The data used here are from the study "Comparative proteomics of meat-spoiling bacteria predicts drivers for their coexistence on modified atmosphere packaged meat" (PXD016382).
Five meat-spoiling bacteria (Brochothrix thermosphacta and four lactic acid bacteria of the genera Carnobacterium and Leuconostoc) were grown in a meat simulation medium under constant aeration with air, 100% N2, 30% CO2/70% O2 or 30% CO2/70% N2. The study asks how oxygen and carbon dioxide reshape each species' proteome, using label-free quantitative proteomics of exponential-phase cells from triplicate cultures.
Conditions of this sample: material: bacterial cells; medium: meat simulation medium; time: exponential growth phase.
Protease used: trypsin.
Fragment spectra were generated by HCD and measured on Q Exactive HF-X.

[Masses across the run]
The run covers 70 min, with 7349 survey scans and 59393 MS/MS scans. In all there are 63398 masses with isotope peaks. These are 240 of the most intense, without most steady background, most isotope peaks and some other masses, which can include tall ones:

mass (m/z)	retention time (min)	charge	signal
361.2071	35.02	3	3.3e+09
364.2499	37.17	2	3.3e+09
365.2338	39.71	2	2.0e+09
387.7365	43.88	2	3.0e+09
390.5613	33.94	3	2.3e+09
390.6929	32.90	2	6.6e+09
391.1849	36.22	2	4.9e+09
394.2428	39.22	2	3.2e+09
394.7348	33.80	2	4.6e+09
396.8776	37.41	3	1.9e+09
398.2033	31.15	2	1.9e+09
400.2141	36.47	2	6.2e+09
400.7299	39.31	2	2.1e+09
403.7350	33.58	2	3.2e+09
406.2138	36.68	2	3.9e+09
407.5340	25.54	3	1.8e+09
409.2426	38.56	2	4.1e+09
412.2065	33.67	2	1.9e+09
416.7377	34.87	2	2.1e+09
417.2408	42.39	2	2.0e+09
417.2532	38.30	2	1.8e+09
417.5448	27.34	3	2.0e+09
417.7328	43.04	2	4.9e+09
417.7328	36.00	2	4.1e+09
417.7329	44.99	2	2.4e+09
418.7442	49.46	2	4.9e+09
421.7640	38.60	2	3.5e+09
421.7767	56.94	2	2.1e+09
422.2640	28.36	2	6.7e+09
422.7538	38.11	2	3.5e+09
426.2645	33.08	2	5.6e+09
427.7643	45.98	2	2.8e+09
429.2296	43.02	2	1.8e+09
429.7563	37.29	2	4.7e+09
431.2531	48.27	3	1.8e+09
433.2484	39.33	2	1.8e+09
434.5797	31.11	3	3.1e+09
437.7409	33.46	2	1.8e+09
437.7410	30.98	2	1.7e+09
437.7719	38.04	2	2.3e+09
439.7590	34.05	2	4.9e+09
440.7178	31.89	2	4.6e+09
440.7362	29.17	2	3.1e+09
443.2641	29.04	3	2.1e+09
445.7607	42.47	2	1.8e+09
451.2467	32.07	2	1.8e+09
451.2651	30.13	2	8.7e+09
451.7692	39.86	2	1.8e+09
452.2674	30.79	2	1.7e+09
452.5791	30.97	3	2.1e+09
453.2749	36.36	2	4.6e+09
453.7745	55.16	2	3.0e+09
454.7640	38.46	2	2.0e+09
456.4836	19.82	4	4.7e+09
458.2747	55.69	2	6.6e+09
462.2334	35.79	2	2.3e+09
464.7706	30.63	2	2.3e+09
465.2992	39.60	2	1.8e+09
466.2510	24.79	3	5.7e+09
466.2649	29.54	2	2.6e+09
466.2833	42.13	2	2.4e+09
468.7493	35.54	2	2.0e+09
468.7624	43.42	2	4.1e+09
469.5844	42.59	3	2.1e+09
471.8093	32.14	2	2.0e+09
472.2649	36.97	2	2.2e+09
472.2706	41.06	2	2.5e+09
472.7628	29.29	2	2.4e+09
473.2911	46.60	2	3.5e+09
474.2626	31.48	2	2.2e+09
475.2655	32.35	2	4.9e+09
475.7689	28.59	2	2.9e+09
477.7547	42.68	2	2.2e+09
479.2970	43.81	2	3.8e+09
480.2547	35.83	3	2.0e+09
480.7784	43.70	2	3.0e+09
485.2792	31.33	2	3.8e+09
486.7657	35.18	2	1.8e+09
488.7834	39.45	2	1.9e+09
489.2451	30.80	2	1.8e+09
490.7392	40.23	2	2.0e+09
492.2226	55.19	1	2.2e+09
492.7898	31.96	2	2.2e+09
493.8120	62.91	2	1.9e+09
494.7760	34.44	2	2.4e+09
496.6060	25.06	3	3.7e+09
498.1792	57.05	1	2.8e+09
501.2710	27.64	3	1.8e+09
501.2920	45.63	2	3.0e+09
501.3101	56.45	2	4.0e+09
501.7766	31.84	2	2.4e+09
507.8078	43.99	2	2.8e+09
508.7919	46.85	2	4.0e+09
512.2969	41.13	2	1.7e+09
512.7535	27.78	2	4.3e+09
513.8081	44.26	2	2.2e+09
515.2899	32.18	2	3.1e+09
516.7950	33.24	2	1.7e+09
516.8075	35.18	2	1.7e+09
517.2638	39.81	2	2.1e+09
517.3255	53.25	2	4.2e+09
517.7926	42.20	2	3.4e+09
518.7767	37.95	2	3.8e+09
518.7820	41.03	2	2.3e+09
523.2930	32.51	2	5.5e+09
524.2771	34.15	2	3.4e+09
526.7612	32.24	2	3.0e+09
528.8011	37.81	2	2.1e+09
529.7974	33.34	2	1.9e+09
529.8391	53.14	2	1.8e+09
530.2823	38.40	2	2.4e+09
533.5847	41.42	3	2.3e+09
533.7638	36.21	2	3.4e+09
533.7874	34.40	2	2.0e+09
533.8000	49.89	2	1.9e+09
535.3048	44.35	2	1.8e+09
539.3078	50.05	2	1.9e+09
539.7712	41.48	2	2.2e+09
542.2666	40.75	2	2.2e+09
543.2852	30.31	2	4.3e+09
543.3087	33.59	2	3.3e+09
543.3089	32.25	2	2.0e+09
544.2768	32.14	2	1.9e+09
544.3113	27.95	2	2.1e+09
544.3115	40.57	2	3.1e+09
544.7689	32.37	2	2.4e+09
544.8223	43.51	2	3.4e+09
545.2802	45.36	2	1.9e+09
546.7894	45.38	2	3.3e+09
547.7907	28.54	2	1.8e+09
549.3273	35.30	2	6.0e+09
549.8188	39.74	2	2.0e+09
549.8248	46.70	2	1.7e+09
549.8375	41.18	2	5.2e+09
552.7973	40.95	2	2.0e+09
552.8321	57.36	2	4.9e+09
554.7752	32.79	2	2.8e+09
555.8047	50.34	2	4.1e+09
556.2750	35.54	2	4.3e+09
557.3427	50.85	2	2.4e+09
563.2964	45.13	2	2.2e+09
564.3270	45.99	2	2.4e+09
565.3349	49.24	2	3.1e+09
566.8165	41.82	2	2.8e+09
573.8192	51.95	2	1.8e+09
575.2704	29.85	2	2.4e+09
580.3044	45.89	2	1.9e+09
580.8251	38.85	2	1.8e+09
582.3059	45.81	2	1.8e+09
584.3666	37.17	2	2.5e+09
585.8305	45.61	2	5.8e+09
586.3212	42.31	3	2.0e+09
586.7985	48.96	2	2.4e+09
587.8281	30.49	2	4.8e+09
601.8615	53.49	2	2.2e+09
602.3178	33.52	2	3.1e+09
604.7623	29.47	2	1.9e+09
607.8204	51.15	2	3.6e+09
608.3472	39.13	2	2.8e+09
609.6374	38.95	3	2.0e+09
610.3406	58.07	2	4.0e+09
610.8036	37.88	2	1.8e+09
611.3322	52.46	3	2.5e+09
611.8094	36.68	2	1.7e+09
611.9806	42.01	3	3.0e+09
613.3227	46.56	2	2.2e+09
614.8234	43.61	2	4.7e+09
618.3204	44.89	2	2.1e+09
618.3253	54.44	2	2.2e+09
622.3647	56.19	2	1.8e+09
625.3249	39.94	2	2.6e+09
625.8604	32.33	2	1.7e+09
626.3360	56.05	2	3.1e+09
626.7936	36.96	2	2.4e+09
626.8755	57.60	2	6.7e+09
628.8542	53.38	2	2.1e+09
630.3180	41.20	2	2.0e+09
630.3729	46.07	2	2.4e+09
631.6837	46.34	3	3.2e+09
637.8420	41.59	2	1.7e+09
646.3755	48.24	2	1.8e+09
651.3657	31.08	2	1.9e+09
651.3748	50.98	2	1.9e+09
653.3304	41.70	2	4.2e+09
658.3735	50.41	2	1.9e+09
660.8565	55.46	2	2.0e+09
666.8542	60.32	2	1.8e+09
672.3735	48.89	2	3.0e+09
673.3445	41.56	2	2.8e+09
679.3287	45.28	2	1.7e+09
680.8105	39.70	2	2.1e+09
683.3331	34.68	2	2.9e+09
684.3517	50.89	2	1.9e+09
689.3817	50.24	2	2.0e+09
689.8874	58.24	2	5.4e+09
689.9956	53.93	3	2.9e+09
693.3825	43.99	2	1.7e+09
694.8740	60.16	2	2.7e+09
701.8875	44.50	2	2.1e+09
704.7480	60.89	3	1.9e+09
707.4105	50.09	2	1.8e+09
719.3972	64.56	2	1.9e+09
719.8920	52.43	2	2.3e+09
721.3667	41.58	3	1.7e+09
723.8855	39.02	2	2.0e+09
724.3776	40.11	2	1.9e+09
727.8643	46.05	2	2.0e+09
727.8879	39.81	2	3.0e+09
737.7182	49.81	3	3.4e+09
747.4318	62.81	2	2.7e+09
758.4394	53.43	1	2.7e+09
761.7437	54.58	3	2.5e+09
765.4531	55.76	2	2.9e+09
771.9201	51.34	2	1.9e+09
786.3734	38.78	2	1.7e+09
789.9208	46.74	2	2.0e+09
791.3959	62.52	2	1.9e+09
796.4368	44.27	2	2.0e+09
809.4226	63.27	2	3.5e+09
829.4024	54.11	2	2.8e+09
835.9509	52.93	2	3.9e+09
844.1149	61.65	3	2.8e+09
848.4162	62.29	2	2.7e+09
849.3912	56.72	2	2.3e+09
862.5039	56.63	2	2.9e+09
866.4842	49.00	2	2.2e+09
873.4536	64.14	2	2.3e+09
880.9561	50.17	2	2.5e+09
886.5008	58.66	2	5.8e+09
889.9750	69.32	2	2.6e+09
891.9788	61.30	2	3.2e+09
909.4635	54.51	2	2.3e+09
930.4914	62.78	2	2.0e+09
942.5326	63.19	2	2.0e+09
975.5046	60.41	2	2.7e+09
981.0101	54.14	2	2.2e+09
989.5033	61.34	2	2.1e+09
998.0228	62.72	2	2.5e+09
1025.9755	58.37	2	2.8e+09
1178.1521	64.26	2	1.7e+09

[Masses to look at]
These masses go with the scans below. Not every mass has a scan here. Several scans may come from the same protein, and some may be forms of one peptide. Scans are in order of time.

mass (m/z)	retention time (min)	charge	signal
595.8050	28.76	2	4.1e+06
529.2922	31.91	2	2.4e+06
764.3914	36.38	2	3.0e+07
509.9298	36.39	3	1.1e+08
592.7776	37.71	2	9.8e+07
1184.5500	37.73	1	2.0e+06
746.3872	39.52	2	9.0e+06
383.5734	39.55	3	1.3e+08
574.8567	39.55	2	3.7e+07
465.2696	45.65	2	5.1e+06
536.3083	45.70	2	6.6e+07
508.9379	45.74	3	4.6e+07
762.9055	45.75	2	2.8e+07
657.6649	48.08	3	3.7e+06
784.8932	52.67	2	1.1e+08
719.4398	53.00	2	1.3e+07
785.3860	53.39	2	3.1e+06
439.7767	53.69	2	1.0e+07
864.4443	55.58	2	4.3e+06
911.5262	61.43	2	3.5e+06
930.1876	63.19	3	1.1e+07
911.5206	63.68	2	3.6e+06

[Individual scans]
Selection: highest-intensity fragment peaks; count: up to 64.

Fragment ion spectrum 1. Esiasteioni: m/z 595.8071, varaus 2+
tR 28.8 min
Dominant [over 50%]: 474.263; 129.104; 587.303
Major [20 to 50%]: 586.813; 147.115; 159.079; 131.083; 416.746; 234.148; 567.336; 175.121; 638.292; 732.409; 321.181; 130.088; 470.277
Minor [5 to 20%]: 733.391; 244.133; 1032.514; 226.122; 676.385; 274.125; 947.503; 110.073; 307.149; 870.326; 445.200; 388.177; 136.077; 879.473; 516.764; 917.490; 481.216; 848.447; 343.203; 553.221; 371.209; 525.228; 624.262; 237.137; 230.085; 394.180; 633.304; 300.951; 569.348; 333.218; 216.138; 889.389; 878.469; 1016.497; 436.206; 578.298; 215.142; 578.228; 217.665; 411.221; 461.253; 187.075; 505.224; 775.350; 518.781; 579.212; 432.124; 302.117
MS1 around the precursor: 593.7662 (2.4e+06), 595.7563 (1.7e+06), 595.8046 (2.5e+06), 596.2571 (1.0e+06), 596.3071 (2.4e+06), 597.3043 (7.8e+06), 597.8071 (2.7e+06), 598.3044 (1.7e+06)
Interpretation: SANGQYVHVSK picked at isotope +1
ID confidence: high, 90%
Other contenders: QDDRPYLQR (very low, 5%)
Different peptides fit this precursor.
Protein: dextransucrase (KIJ07_01180, A0ABS7V231)
Annotation (top candidate): 129.104: y1-H2O, 147.115: y1, 159.079: b2, 131.083: a2, 234.148: y2, 732.409: y6, 130.088: y1-NH3, 470.277: y4, 110.073: imm H, 136.077: imm Y, 917.490: y8, 569.348: y5, 333.218: y3, 216.138: y2-H2O

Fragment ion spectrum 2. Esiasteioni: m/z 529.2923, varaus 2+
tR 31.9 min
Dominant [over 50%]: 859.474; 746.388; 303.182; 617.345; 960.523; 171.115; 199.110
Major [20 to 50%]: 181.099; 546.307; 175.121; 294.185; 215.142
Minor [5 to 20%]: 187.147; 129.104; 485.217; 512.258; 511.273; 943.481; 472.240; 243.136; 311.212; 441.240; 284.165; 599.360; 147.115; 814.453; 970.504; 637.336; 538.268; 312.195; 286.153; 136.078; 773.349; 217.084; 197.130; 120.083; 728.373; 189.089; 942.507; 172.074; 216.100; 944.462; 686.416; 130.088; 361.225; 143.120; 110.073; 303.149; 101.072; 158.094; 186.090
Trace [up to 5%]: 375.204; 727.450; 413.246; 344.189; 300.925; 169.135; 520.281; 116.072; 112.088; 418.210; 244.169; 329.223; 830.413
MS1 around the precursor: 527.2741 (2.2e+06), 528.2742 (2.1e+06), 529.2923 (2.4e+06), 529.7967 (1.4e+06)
Interpretation: PTLEAGQSVR
ID confidence: very high, 99%
Other contenders: -
Protein: Ribosome-binding ATPase YchF (ychF, A0A9Q3SYG9)
Annotation: 859.474: y8, 746.388: y7, 617.345: y6, 960.523: y9, 171.115: a2, 199.110: b2, 181.099: b2-H2O, 546.307: y5, 175.121: y1, 294.185: b3-H2O, 215.142: internal-TL, 187.147: internal-TL-CO, 243.136: internal-LE, 441.240: b4, 312.195: b3, 197.130: internal-TL-H2O, 728.373: y7-H2O, 942.507: y9-H2O, 216.100: internal-QS, 361.225: y3, 101.072: imm Q, 158.094: y1-NH3, 186.090: internal-GQ, 413.246: a4, 520.281: precursor-H2O++, 112.088: imm R-NH3

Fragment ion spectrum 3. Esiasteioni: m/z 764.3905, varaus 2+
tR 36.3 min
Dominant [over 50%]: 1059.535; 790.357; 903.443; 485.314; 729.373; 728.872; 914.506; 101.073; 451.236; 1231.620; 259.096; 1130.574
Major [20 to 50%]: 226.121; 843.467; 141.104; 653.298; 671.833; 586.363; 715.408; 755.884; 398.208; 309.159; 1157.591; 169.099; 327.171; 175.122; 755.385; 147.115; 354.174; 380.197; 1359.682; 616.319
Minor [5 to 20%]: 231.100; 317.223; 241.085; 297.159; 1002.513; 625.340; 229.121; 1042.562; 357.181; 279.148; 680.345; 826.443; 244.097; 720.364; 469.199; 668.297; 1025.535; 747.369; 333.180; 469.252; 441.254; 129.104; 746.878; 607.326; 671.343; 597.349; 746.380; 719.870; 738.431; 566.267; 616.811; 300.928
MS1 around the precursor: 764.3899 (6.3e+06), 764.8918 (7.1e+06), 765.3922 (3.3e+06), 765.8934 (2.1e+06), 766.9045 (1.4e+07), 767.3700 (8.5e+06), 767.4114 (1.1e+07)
Interpretation: APQTAGVIHSDFER
ID confidence: very high, 99%
Other contenders: -
Protein: Ribosome-binding ATPase YchF (ychF, A0A9Q3SYG9)
Annotation: 1059.535: y9, 790.357: y6, 903.443: y7, 729.373: y13++ M+1, 728.872: y13++, 101.073: imm Q, 451.236: y3, 1231.620: y11, 1130.574: y10, 226.121: internal-PQ, 141.104: a2, 653.298: y5, 671.833: y12-NH3++, 755.884: precursor-NH3++, 398.208: b4, 309.159: internal-PQT-H2O, 169.099: b2, 327.171: internal-PQT, 175.122: y1, 755.385: precursor-H2O++, 380.197: b4-H2O, 1359.682: y12, 616.319: y11++, 297.159: b3, 1002.513: y8, 625.340: b7, 279.148: b3-H2O, 680.345: y12++, 720.364: y13-NH3++, 607.326: b7-H2O, 671.343: y12-H2O++, 719.870: y13-H2O++, 738.431: b8, 566.267: y4

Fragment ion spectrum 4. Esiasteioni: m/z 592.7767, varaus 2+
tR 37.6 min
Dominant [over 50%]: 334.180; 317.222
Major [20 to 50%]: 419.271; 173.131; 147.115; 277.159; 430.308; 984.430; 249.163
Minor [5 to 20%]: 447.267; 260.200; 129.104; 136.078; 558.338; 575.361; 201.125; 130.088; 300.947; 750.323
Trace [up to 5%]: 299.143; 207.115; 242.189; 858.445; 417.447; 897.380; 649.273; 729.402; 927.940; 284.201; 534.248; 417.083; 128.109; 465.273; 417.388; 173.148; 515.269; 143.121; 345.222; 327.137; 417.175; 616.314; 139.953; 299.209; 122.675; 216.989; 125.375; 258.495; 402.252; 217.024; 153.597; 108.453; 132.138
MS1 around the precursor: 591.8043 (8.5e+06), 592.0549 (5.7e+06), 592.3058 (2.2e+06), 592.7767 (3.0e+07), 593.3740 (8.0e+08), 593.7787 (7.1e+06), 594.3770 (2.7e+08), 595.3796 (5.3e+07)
Interpretation: SISFTDEEEK
ID confidence: high, 95%
Other contenders: -
Protein: Ribosome-binding ATPase YchF (ychF, A0A9Q3SYG9)
Annotation: 173.131: a2, 147.115: y1, 984.430: y8, 129.104: y1-H2O, 201.125: b2, 130.088: y1-NH3, 750.323: y6, 897.380: y7, 649.273: y5, 534.248: y4

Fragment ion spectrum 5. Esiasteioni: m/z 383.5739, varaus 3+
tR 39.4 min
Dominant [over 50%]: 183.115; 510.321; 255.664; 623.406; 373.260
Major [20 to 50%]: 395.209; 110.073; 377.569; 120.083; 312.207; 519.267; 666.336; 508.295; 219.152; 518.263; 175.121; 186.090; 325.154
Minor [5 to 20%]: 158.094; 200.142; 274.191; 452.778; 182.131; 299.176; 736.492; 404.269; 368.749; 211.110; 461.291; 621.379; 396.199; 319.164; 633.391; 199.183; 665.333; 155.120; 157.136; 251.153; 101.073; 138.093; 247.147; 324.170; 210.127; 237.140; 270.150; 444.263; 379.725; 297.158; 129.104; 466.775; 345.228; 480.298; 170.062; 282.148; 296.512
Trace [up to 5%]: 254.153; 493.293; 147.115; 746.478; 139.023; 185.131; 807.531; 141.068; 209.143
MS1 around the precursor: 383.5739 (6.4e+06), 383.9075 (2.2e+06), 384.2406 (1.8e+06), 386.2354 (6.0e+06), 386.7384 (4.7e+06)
Interpretation: QVNAIIHVVR
ID confidence: very high, 99%
Other contenders: -
Protein: Ribosome-binding ATPase YchF (ychF, A0A9Q3SYG9)
Annotation: 510.321: y4, 255.664: y4++, 623.406: y5, 373.260: y3, 395.209: b4-H2O, 110.073: imm H, 377.569: precursor-H2O+++, 312.207: y5++, 508.295: b5-H2O, 175.121: y1, 186.090: internal-NA, 325.154: b3-NH3, 158.094: y1-NH3, 200.142: a2, 274.191: y2, 452.778: y8-NH3++, 299.176: internal-NAI, 736.492: y6, 404.269: y7++, 368.749: y6++, 211.110: b2-NH3, 461.291: y8++, 621.379: b6-H2O, 157.136: internal-AI-CO, 251.153: internal-IH, 101.073: a1, 324.170: b3-H2O, 210.127: b2-H2O, 237.140: internal-HV, 379.725: b7-H2O++, 493.293: y4-NH3, 185.131: internal-AI, 807.531: y7, 209.143: internal-HV-CO

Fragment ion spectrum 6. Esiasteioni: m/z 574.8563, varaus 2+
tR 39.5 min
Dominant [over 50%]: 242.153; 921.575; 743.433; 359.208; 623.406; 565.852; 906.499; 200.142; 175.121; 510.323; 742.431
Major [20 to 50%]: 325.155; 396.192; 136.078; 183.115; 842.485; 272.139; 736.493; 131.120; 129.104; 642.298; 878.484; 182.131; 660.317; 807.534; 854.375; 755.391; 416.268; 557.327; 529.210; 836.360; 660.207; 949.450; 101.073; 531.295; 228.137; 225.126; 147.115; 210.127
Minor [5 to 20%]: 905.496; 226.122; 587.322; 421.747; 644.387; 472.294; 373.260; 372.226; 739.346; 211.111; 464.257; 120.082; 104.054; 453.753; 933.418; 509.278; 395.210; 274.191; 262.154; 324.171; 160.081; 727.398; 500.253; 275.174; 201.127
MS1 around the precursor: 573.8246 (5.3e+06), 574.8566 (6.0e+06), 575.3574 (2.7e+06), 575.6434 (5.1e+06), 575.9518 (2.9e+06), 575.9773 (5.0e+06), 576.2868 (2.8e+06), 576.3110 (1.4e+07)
The same neutral mass as scan 5, in a different charge state and at about the same time. Recurring here: that scan's y1, y2, y3, y4, y5, y6 and y7.
Interpretation: QVNAIIHVVR
ID confidence: very high, 99%
Other contenders: -
Protein: Ribosome-binding ATPase YchF (ychF, A0A9Q3SYG9)
Annotation: 921.575: y8, 623.406: y5, 565.852: precursor-H2O++, 200.142: a2, 175.121: y1, 510.323: y4, 325.155: b3-NH3, 396.192: b4-NH3, 736.493: y6, 807.534: y7, 101.073: a1, 228.137: b2, 210.127: b2-H2O, 373.260: y3, 211.111: b2-NH3, 509.278: b5-NH3, 395.210: b4-H2O, 274.191: y2, 324.171: b3-H2O
Probable second peptide in the scan: DKQQPQGTPTLDGLAR/3 at m/z 575.64, with 416.268: y4, 500.253: b4, 531.295: y5, 842.485: y8

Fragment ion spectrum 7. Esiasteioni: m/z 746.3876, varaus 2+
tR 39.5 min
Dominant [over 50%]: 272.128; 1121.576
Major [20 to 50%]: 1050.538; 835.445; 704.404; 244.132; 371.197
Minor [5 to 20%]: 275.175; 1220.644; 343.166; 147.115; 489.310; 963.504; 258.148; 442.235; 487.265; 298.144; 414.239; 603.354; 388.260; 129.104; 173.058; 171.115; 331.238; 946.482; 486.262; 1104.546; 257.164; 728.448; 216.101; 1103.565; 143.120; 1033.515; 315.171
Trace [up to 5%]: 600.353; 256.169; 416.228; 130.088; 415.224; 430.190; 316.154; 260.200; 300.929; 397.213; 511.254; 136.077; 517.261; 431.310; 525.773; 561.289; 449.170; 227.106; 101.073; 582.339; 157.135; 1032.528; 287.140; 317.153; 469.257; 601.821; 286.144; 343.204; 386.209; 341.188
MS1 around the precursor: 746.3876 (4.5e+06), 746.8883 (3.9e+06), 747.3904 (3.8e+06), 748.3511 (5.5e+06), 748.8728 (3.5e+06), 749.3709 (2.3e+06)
Interpretation: DGVVASQMTNTIQK
ID confidence: very high, 99%
Other contenders: -
Protein: Arginine repressor (argR, A0A9Q3SY56)
Annotation: 272.128: b3, 1121.576: y10, 1050.538: y9, 835.445: y7, 704.404: y6, 244.132: a3, 371.197: b4, 275.175: y2, 1220.644: y11, 147.115: y1, 489.310: y4, 963.504: y8, 258.148: y2-NH3, 442.235: b5, 414.239: a5, 603.354: y5, 388.260: y3, 129.104: y1-H2O, 173.058: b2, 171.115: internal-VA, 946.482: y8-NH3, 1104.546: y10-NH3, 257.164: y2-H2O, 216.101: internal-SQ, 1103.565: y10-H2O, 143.120: internal-VA-CO, 1033.515: y9-NH3, 256.169: internal-GVV, 130.088: y1-NH3, 511.254: b6-H2O, 517.261: y9-NH3++, 525.773: y9++, 561.289: y10++, 101.073: imm Q, 1032.528: y9-H2O, 287.140: internal-ASQ, 601.821: y11-H2O++, 343.204: a4, 386.209: internal-VASQ

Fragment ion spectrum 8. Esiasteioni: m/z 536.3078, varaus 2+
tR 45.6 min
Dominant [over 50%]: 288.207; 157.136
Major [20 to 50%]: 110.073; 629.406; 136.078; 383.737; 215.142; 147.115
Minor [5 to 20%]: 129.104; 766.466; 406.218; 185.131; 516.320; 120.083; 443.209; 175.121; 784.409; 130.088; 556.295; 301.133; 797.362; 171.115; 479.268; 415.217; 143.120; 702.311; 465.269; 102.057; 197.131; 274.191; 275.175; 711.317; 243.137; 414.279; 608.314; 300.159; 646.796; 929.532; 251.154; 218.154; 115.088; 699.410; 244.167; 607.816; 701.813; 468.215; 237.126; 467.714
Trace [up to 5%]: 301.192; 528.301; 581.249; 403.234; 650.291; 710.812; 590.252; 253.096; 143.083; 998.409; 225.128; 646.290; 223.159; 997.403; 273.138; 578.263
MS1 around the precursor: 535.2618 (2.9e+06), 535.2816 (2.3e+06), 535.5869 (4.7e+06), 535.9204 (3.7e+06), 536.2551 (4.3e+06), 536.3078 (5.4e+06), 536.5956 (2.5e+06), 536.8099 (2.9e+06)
Interpretation: AAYHLLDLR
ID confidence: very high, 99%
Other contenders: -
Protein: Ribosome-binding ATPase YchF (ychF, A0A9Q3SYG9)
Annotation: 288.207: y2, 110.073: imm H, 629.406: y5, 136.078: imm Y, 383.737: y6++, 766.466: y6, 516.320: y4, 443.209: b4, 175.121: y1, 784.409: b7, 556.295: b5, 301.133: internal-YH, 479.268: internal-HLLD, 415.217: a4, 465.269: y7++, 929.532: y7, 251.154: internal-HL, 115.088: a2, 528.301: a5, 403.234: y3, 143.083: b2, 223.159: internal-HL-CO, 273.138: internal-YH-CO

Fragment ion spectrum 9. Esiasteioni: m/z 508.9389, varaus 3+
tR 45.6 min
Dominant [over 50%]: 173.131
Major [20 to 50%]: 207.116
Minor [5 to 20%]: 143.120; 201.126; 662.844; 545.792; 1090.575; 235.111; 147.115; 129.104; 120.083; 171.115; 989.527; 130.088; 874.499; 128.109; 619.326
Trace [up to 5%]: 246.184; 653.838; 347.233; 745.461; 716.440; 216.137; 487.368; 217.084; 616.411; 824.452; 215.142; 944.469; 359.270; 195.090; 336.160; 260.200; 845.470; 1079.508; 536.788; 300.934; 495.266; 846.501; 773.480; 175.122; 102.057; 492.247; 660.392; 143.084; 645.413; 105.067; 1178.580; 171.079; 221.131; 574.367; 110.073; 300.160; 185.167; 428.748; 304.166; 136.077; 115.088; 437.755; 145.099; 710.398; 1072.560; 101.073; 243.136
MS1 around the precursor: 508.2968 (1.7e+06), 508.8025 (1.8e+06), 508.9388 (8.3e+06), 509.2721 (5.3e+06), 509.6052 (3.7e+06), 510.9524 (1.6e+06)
Compared with scan 4, this peptide measures about 340.26 Da heavier. Recurring here: scan 4's b2 and y1. Moved by the same mass: that scan's y4 to 874.499 (y7 here), y5 to 989.527 (y8 here), y6 to 1090.575 (y9 here).
Interpretation: SISFTDEEEKLVK
ID confidence: very high, 99%
Other contenders: -
Protein: Ribosome-binding ATPase YchF (ychF, A0A9Q3SYG9)
Annotation: 173.131: a2, 207.116: internal-SF-CO, 201.126: b2, 662.844: y11++, 545.792: y9++, 1090.575: y9, 235.111: internal-SF, 147.115: y1, 129.104: y1-H2O, 120.083: imm F, 989.527: y8, 130.088: y1-NH3, 874.499: y7, 619.326: y10++, 246.184: y2, 653.838: y11-H2O++, 745.461: y6, 487.368: y4, 217.084: internal-TD, 616.411: y5, 359.270: y3, 336.160: internal-SFT, 536.788: y9-H2O++, 495.266: y8++, 102.057: imm E, 428.748: y7-H2O++, 437.755: y7++, 1072.560: y9-H2O

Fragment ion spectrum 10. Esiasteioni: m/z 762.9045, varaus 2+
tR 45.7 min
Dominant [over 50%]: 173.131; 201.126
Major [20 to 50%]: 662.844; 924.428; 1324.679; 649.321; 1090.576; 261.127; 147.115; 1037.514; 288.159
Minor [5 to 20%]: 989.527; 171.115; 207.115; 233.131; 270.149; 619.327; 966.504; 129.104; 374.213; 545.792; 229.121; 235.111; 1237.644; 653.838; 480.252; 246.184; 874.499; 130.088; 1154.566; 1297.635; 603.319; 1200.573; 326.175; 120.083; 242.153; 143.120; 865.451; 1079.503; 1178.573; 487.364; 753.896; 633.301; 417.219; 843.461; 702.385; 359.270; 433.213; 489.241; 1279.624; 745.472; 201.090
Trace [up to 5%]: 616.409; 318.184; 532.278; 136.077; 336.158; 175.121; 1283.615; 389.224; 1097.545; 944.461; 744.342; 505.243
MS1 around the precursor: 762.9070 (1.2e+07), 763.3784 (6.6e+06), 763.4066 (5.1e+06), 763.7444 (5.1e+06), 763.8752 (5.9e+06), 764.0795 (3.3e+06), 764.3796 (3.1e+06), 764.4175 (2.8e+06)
The same neutral mass as scan 9, at another charge and at about the same time. Shared peaks include scan 9's y4, y5, y7, y8, y9, y9++, y10++ and y11++.
Interpretation: SISFTDEEEKLVK
ID confidence: very high, 99%
Other contenders: -
Protein: Ribosome-binding ATPase YchF (ychF, A0A9Q3SYG9)
Annotation: 173.131: a2, 201.126: b2, 662.844: y11++, 1324.679: y11, 1090.576: y9, 147.115: y1, 288.159: b3, 989.527: y8, 207.115: internal-SF-CO, 270.149: b3-H2O, 619.327: y10++, 129.104: y1-H2O, 545.792: y9++, 235.111: internal-SF, 1237.644: y10, 653.838: y11-H2O++, 246.184: y2, 874.499: y7, 130.088: y1-NH3, 120.083: imm F, 487.364: y4, 753.896: precursor-H2O++, 633.301: b6-H2O, 417.219: b4-H2O, 359.270: y3, 1279.624: b11, 616.409: y5, 336.158: internal-SFT
Probable second peptide in the scan: VAAEGMTYVAVDGNK/2 at m/z 762.88, with 171.115: b2, 242.153: b3, 433.213: y4, 532.278: y5, 603.319: y6, 702.385: y7, 865.451: y8, 966.504: y9, 1097.545: y10, 1154.566: y11, 1283.615: y12

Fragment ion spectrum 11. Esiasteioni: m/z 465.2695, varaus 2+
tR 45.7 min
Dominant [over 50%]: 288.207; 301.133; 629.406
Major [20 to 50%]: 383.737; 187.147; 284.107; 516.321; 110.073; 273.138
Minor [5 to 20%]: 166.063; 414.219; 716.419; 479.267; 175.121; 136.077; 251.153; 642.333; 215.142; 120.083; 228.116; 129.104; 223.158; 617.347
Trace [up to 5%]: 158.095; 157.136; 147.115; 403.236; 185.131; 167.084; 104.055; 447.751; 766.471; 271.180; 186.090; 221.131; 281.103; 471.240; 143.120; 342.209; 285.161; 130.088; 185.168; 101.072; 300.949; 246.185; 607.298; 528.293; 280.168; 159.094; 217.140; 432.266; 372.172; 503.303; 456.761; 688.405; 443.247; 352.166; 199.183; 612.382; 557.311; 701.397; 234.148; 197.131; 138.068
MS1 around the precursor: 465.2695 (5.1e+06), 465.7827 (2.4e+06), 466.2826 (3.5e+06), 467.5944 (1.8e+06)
Relative to scan 8, the neutral mass is about 142.08 Da lighter. The peaks in common include that scan's y1, y2, y3, y4, y5, y6 and y6++. Shifted by that mass: scan 8's b4 to 301.133 (b2 here), b5 to 414.219 (b3 here), b7 to 642.333 (b5 here).
Interpretation: YHLLDLR
ID confidence: very high, 99%
Other contenders: -
Protein: Ribosome-binding ATPase YchF (ychF, A0A9Q3SYG9)
Annotation: 288.207: y2, 301.133: b2, 629.406: y5, 383.737: y6++, 516.321: y4, 110.073: imm H, 273.138: a2, 414.219: b3, 479.267: internal-HLLD, 175.121: y1, 136.077: imm Y, 251.153: internal-HL, 642.333: b5, 223.158: internal-HL-CO, 158.095: y1-NH3, 403.236: y3, 766.471: y6, 271.180: y2-NH3, 342.209: internal-LLD, 456.761: precursor-NH3++, 612.382: y5-NH3

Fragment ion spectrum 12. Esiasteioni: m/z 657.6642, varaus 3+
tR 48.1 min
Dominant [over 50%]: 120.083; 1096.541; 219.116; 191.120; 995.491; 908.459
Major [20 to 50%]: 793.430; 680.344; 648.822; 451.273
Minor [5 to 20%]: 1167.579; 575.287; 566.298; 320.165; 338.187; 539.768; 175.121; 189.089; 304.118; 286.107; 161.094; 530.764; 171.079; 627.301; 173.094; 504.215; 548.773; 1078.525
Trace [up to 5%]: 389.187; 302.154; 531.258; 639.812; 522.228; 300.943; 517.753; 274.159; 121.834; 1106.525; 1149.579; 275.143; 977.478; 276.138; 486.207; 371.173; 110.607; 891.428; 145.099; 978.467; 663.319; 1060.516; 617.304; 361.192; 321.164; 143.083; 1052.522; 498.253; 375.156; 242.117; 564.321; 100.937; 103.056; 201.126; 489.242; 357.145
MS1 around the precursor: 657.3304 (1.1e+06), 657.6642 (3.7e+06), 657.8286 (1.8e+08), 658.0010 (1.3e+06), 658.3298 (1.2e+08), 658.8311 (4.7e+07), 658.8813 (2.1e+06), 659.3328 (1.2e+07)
Interpretation: no reliable match

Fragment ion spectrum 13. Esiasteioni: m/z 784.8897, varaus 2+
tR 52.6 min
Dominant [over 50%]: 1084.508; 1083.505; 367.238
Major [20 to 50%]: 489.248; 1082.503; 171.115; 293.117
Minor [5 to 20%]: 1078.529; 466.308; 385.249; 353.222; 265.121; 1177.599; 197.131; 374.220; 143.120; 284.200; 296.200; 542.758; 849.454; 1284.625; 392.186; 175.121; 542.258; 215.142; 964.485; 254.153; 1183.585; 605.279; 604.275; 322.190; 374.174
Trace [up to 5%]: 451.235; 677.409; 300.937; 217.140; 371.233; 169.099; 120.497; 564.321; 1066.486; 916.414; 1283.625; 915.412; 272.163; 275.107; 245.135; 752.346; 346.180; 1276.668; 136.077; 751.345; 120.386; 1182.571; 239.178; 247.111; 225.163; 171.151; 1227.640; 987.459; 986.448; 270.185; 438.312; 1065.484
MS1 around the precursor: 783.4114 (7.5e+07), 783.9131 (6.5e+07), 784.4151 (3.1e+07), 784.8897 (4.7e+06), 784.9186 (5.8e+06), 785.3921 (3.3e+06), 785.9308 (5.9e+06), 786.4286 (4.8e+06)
Interpretation: EYVVNDGDIIEFR
ID confidence: high, 90%
Other contenders: -
Protein: Ribosome-binding ATPase YchF (ychF, A0A9Q3SYG9)
Annotation: 293.117: b2, 1078.529: y9, 265.121: a2, 1177.599: y10, 849.454: y7, 392.186: b3, 175.121: y1, 964.485: y8, 322.190: y2, 374.174: b3-H2O, 451.235: y3, 677.409: y5, 564.321: y4, 275.107: b2-H2O, 1276.668: y11, 136.077: imm Y, 987.459: b9-H2O

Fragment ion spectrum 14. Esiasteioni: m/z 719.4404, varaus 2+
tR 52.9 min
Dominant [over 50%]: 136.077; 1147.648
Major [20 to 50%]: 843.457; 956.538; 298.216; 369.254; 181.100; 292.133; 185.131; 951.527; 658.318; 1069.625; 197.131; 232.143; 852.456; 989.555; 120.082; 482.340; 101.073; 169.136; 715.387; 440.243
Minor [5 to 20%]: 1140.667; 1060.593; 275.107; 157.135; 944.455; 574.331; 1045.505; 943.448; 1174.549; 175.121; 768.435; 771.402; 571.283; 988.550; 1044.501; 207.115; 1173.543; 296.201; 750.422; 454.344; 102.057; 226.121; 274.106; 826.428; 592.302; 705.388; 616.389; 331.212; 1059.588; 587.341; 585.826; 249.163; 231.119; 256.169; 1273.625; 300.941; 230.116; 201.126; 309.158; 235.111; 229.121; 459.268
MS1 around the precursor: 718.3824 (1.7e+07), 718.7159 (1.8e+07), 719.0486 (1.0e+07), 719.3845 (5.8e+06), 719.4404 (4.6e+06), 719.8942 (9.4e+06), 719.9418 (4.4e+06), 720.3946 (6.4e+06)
Interpretation: ALLALIQQQQVGR
ID confidence: very high, 99%
Other contenders: -
Protein: Arginine repressor (argR, A0A9Q3SY56)
Annotation: 843.457: y7, 956.538: y8, 298.216: b3, 369.254: b4, 185.131: b2, 1069.625: y9, 232.143: y2, 482.340: b5, 101.073: imm Q, 715.387: y6, 1140.667: y10, 157.135: a2, 175.121: y1, 454.344: a5, 826.428: y7-NH3, 331.212: y3
Probable second peptide in the scan: YQPVVFLDATTGK/2 at m/z 719.89, with 292.133: b2, 592.302: y6, 705.388: y7, 852.456: y8, 951.527: y9, 1147.648: y11

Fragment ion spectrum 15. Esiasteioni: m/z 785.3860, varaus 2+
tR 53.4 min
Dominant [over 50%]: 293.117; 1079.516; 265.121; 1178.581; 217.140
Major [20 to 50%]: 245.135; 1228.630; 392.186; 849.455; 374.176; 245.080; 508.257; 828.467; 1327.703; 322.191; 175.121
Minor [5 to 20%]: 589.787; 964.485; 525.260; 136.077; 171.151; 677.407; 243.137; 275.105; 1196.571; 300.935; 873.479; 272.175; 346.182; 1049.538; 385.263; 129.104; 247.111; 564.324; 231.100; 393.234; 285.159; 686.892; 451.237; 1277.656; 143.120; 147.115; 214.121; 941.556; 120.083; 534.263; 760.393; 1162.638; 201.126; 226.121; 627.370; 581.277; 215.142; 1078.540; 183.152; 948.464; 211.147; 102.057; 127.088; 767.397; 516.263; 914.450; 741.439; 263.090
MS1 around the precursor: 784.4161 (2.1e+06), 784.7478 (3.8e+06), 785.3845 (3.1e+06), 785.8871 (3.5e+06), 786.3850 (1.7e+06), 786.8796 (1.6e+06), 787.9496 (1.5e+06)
Compared with scan 13, the neutral mass is about 0.99 Da heavier. The peaks in common include that scan's b3, y1, y2, y3, y4, y5, y7 and y8. Moved by the same mass: scan 13's y9 to 1079.516, y10 to 1178.581, y11 to 1277.656.
Interpretation: EYVVN(+0.98)DGDIIEFR
ID confidence: very high, 99%
Other contenders: -
Protein: Ribosome-binding ATPase YchF (ychF, A0A9Q3SYG9)
Annotation: 293.117: b2, 1079.516: y9, 265.121: a2, 1178.581: y10, 392.186: b3, 849.455: y7, 374.176: b3-H2O, 322.191: y2, 175.121: y1, 589.787: y10++, 964.485: y8, 136.077: imm Y, 677.407: y5, 243.137: internal-IE, 275.105: b2-H2O, 564.324: y4, 451.237: y3, 1277.656: y11, 120.083: imm F, 581.277: y10-NH3++, 215.142: internal-IE-CO, 102.057: a1

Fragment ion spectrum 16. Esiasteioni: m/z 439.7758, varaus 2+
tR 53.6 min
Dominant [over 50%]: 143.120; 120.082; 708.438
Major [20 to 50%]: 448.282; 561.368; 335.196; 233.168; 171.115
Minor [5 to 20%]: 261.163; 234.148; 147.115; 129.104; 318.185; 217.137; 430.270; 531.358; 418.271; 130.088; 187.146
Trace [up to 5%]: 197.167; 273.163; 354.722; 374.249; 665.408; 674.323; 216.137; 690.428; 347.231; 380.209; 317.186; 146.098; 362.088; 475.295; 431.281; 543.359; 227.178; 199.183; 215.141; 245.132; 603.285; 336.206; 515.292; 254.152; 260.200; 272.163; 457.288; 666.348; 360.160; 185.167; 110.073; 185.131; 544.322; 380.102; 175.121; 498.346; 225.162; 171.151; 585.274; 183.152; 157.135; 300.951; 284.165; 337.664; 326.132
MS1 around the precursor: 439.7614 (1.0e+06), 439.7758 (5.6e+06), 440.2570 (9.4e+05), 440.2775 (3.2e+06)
Interpretation: GLFLLTSK
ID confidence: very high, 99%
Other contenders: -
Protein: Ribosome-binding ATPase YchF (ychF, A0A9Q3SYG9)
Annotation: 143.120: a2, 120.082: imm F, 708.438: y6, 448.282: y4, 561.368: y5, 335.196: y3, 233.168: internal-LF-CO, 171.115: b2, 261.163: internal-LF, 234.148: y2, 147.115: y1, 129.104: y1-H2O, 318.185: b3, 430.270: y4-H2O, 130.088: y1-NH3, 187.146: internal-LT-CO, 354.722: y6++, 374.249: internal-LFL, 216.137: y2-H2O, 690.428: y6-H2O, 317.186: y3-H2O, 475.295: internal-FLLT, 543.359: y5-H2O, 227.178: internal-LL, 199.183: internal-LL-CO, 215.141: internal-LT

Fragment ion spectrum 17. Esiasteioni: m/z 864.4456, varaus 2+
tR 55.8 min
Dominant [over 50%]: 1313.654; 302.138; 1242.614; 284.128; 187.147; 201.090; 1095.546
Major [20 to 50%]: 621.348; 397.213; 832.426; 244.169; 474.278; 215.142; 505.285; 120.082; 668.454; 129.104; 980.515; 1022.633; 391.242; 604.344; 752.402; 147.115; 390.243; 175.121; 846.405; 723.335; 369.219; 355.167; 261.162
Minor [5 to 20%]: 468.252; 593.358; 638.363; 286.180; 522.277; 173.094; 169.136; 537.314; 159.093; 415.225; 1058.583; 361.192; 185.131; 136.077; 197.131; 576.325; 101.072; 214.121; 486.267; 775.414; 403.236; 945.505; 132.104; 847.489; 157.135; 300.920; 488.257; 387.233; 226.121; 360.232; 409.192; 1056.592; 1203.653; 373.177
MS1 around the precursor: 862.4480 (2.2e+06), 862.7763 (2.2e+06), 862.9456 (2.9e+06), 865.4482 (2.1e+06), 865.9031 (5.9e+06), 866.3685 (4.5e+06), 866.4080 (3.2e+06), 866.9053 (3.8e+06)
Interpretation: AETIAFDDLNTFGSVK
ID confidence: high, 90%
Other contenders: -
Protein: Ribosome-binding ATPase YchF (ychF, A0A9Q3SYG9)
Annotation: 1313.654: y12, 302.138: b3, 1242.614: y11, 284.128: b3-H2O, 187.147: internal-TI-CO, 201.090: b2, 1095.546: y10, 397.213: b4-H2O, 215.142: internal-TI, 120.082: imm F, 129.104: y1-H2O, 980.515: y9, 752.402: y7, 147.115: y1, 390.243: y4, 468.252: b5-H2O, 638.363: y6, 286.180: internal-TIA, 173.094: a2, 537.314: y5, 415.225: b4, 185.131: internal-IA, 197.131: internal-TI-H2O, 486.267: b5, 157.135: internal-IA-CO

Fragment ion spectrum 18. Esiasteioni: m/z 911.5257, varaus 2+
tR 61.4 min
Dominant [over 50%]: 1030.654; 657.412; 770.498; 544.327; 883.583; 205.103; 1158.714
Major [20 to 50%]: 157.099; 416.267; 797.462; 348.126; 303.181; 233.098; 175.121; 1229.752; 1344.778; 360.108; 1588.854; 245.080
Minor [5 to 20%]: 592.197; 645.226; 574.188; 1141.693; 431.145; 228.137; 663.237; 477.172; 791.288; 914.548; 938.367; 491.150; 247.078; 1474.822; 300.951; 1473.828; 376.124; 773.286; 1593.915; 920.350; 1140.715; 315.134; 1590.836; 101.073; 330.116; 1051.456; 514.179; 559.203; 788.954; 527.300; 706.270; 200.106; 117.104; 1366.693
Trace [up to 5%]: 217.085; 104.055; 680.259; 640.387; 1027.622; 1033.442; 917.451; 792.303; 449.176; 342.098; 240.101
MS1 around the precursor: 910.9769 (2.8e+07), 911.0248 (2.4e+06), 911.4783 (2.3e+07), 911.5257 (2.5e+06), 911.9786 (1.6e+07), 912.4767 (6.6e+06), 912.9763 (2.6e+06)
Interpretation: VQPGNGQLIANLLEQVK picked at isotope +1
ID confidence: very low, 35%
Other contenders: -
Protein: Arginine repressor (argR, A0A9Q3SY56), if the peptide is right
Annotation: 797.462: y15++, 228.137: b2, 914.548: y8, 1593.915: y15, 1140.715: y10, 101.073: imm Q, 788.954: y15-NH3++, 1027.622: y9

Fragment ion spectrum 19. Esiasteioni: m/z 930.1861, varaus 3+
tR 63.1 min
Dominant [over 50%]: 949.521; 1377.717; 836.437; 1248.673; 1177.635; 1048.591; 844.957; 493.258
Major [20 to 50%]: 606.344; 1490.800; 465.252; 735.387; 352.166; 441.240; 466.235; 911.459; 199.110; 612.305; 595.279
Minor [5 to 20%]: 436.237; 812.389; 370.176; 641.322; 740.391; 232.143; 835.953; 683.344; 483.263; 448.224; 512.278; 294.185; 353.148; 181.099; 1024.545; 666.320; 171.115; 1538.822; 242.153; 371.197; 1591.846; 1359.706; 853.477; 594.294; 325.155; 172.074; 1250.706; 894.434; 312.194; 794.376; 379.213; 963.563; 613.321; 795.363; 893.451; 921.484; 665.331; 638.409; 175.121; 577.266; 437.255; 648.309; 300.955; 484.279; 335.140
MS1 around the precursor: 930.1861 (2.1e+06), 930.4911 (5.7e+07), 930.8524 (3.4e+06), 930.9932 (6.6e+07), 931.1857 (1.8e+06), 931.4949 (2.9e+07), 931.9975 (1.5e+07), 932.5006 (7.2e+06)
Interpretation: IQEIEPADKIIPTTFEFTDIAGIVK
ID confidence: high, 90%
Other contenders: -
Protein: Ribosome-binding ATPase YchF (ychF, A0A9Q3SYG9)
Annotation: 1024.545: b9, 1538.822: y14, 242.153: b2, 371.197: b3, 1250.706: b11, 963.563: y9, 613.321: b5, 484.279: b4
Probable second peptide in the scan: GNPTLEAEVITELGGFGR/2 at m/z 930.49, with 172.074: b2, 175.121: y1, 232.143: y2, 370.176: b4, 379.213: y3, 436.237: y4, 483.263: b5, 493.258: y5, 606.344: y6, 612.305: b6, 683.344: b7, 735.387: y7, 812.389: b8, 836.437: y8, 911.459: b9, 949.521: y9, 1048.591: y10, 1177.635: y11, 1248.673: y12, 1377.717: y13, 1490.800: y14, 1591.846: y15

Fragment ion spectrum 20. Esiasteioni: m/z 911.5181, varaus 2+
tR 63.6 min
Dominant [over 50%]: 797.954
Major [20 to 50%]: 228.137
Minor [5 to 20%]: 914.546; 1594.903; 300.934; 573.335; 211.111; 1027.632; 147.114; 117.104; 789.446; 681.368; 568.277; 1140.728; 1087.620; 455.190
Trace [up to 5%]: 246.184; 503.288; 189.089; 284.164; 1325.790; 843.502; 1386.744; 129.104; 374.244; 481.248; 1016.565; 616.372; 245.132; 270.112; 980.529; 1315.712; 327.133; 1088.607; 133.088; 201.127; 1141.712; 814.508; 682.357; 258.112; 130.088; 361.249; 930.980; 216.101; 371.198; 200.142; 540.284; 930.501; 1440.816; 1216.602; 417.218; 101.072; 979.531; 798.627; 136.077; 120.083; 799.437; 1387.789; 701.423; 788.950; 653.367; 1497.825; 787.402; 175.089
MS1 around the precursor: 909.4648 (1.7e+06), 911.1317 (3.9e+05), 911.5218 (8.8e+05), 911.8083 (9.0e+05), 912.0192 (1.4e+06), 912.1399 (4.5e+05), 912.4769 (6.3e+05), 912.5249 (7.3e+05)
Interpretation: VQPGN(+0.98)GQLIANLLEQVK
ID confidence: very high, 99%
Other contenders: -
Protein: Arginine repressor (argR, A0A9Q3SY56)
Annotation: 797.954: y15++, 228.137: b2, 914.546: y8, 1594.903: y15, 211.111: b2-NH3, 1027.632: y9, 147.114: y1, 789.446: y15-NH3++, 568.277: internal-PGN(+0.98)GQL, 455.190: internal-PGN(+0.98)GQ, 246.184: y2, 503.288: y4, 1325.790: y12, 843.502: y7, 129.104: y1-H2O, 374.244: y3, 616.372: y5, 270.112: internal-PGN(+0.98), 327.133: internal-PGN(+0.98)G, 258.112: internal-EQ, 130.088: y1-NH3, 371.198: internal-LEQ, 200.142: a2, 1440.816: y13, 101.072: imm Q, 979.531: b10, 788.950: y15-H2O++

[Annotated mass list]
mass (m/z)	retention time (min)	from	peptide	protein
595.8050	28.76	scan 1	SANGQYVHVSK picked at isotope +1	dextransucrase (A0ABS7V231)
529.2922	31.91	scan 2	PTLEAGQSVR	ychF
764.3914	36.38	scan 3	APQTAGVIHSDFER	ychF
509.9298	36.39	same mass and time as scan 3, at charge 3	APQTAGVIHSDFER	ychF
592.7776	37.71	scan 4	SISFTDEEEK	ychF
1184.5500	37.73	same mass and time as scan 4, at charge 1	SISFTDEEEK	ychF
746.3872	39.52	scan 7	DGVVASQMTNTIQK	argR
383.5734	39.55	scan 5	QVNAIIHVVR	ychF
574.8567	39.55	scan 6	QVNAIIHVVR	ychF
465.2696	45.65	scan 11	YHLLDLR	ychF
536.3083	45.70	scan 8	AAYHLLDLR	ychF
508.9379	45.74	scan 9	SISFTDEEEKLVK	ychF
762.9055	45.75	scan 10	SISFTDEEEKLVK	ychF
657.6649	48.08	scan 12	not assigned	-
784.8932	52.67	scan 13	EYVVNDGDIIEFR	ychF
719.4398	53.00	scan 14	ALLALIQQQQVGR	argR
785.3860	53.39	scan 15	EYVVN(+0.98)DGDIIEFR	ychF
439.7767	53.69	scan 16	GLFLLTSK	ychF
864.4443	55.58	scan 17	AETIAFDDLNTFGSVK	ychF
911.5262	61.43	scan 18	VQPGNGQLIANLLEQVK picked at isotope +1 (only a guess)	argR, if the peptide is right
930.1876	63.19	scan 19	IQEIEPADKIIPTTFEFTDIAGIVK	ychF
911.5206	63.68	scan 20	VQPGN(+0.98)GQLIANLLEQVK	argR

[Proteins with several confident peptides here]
- Scans 2, 3, 4, 5, 6, 8, 9, 10, 11, 13, 15, 16, 17 and 19: 11 peptides of Ribosome-binding ATPase YchF (ychF, A0A9Q3SYG9). These scans cover residues 54-78, 96-105, 170-200, 275-283, 304-317, 322-337 and 351-363 of its 366 residues.
- Scans 7, 14 and 20: 3 peptides of Arginine repressor (argR, A0A9Q3SY56). These scans cover residues 9-21, 98-114 and 134-147 of its 151 residues. Scan 18 may belong here too.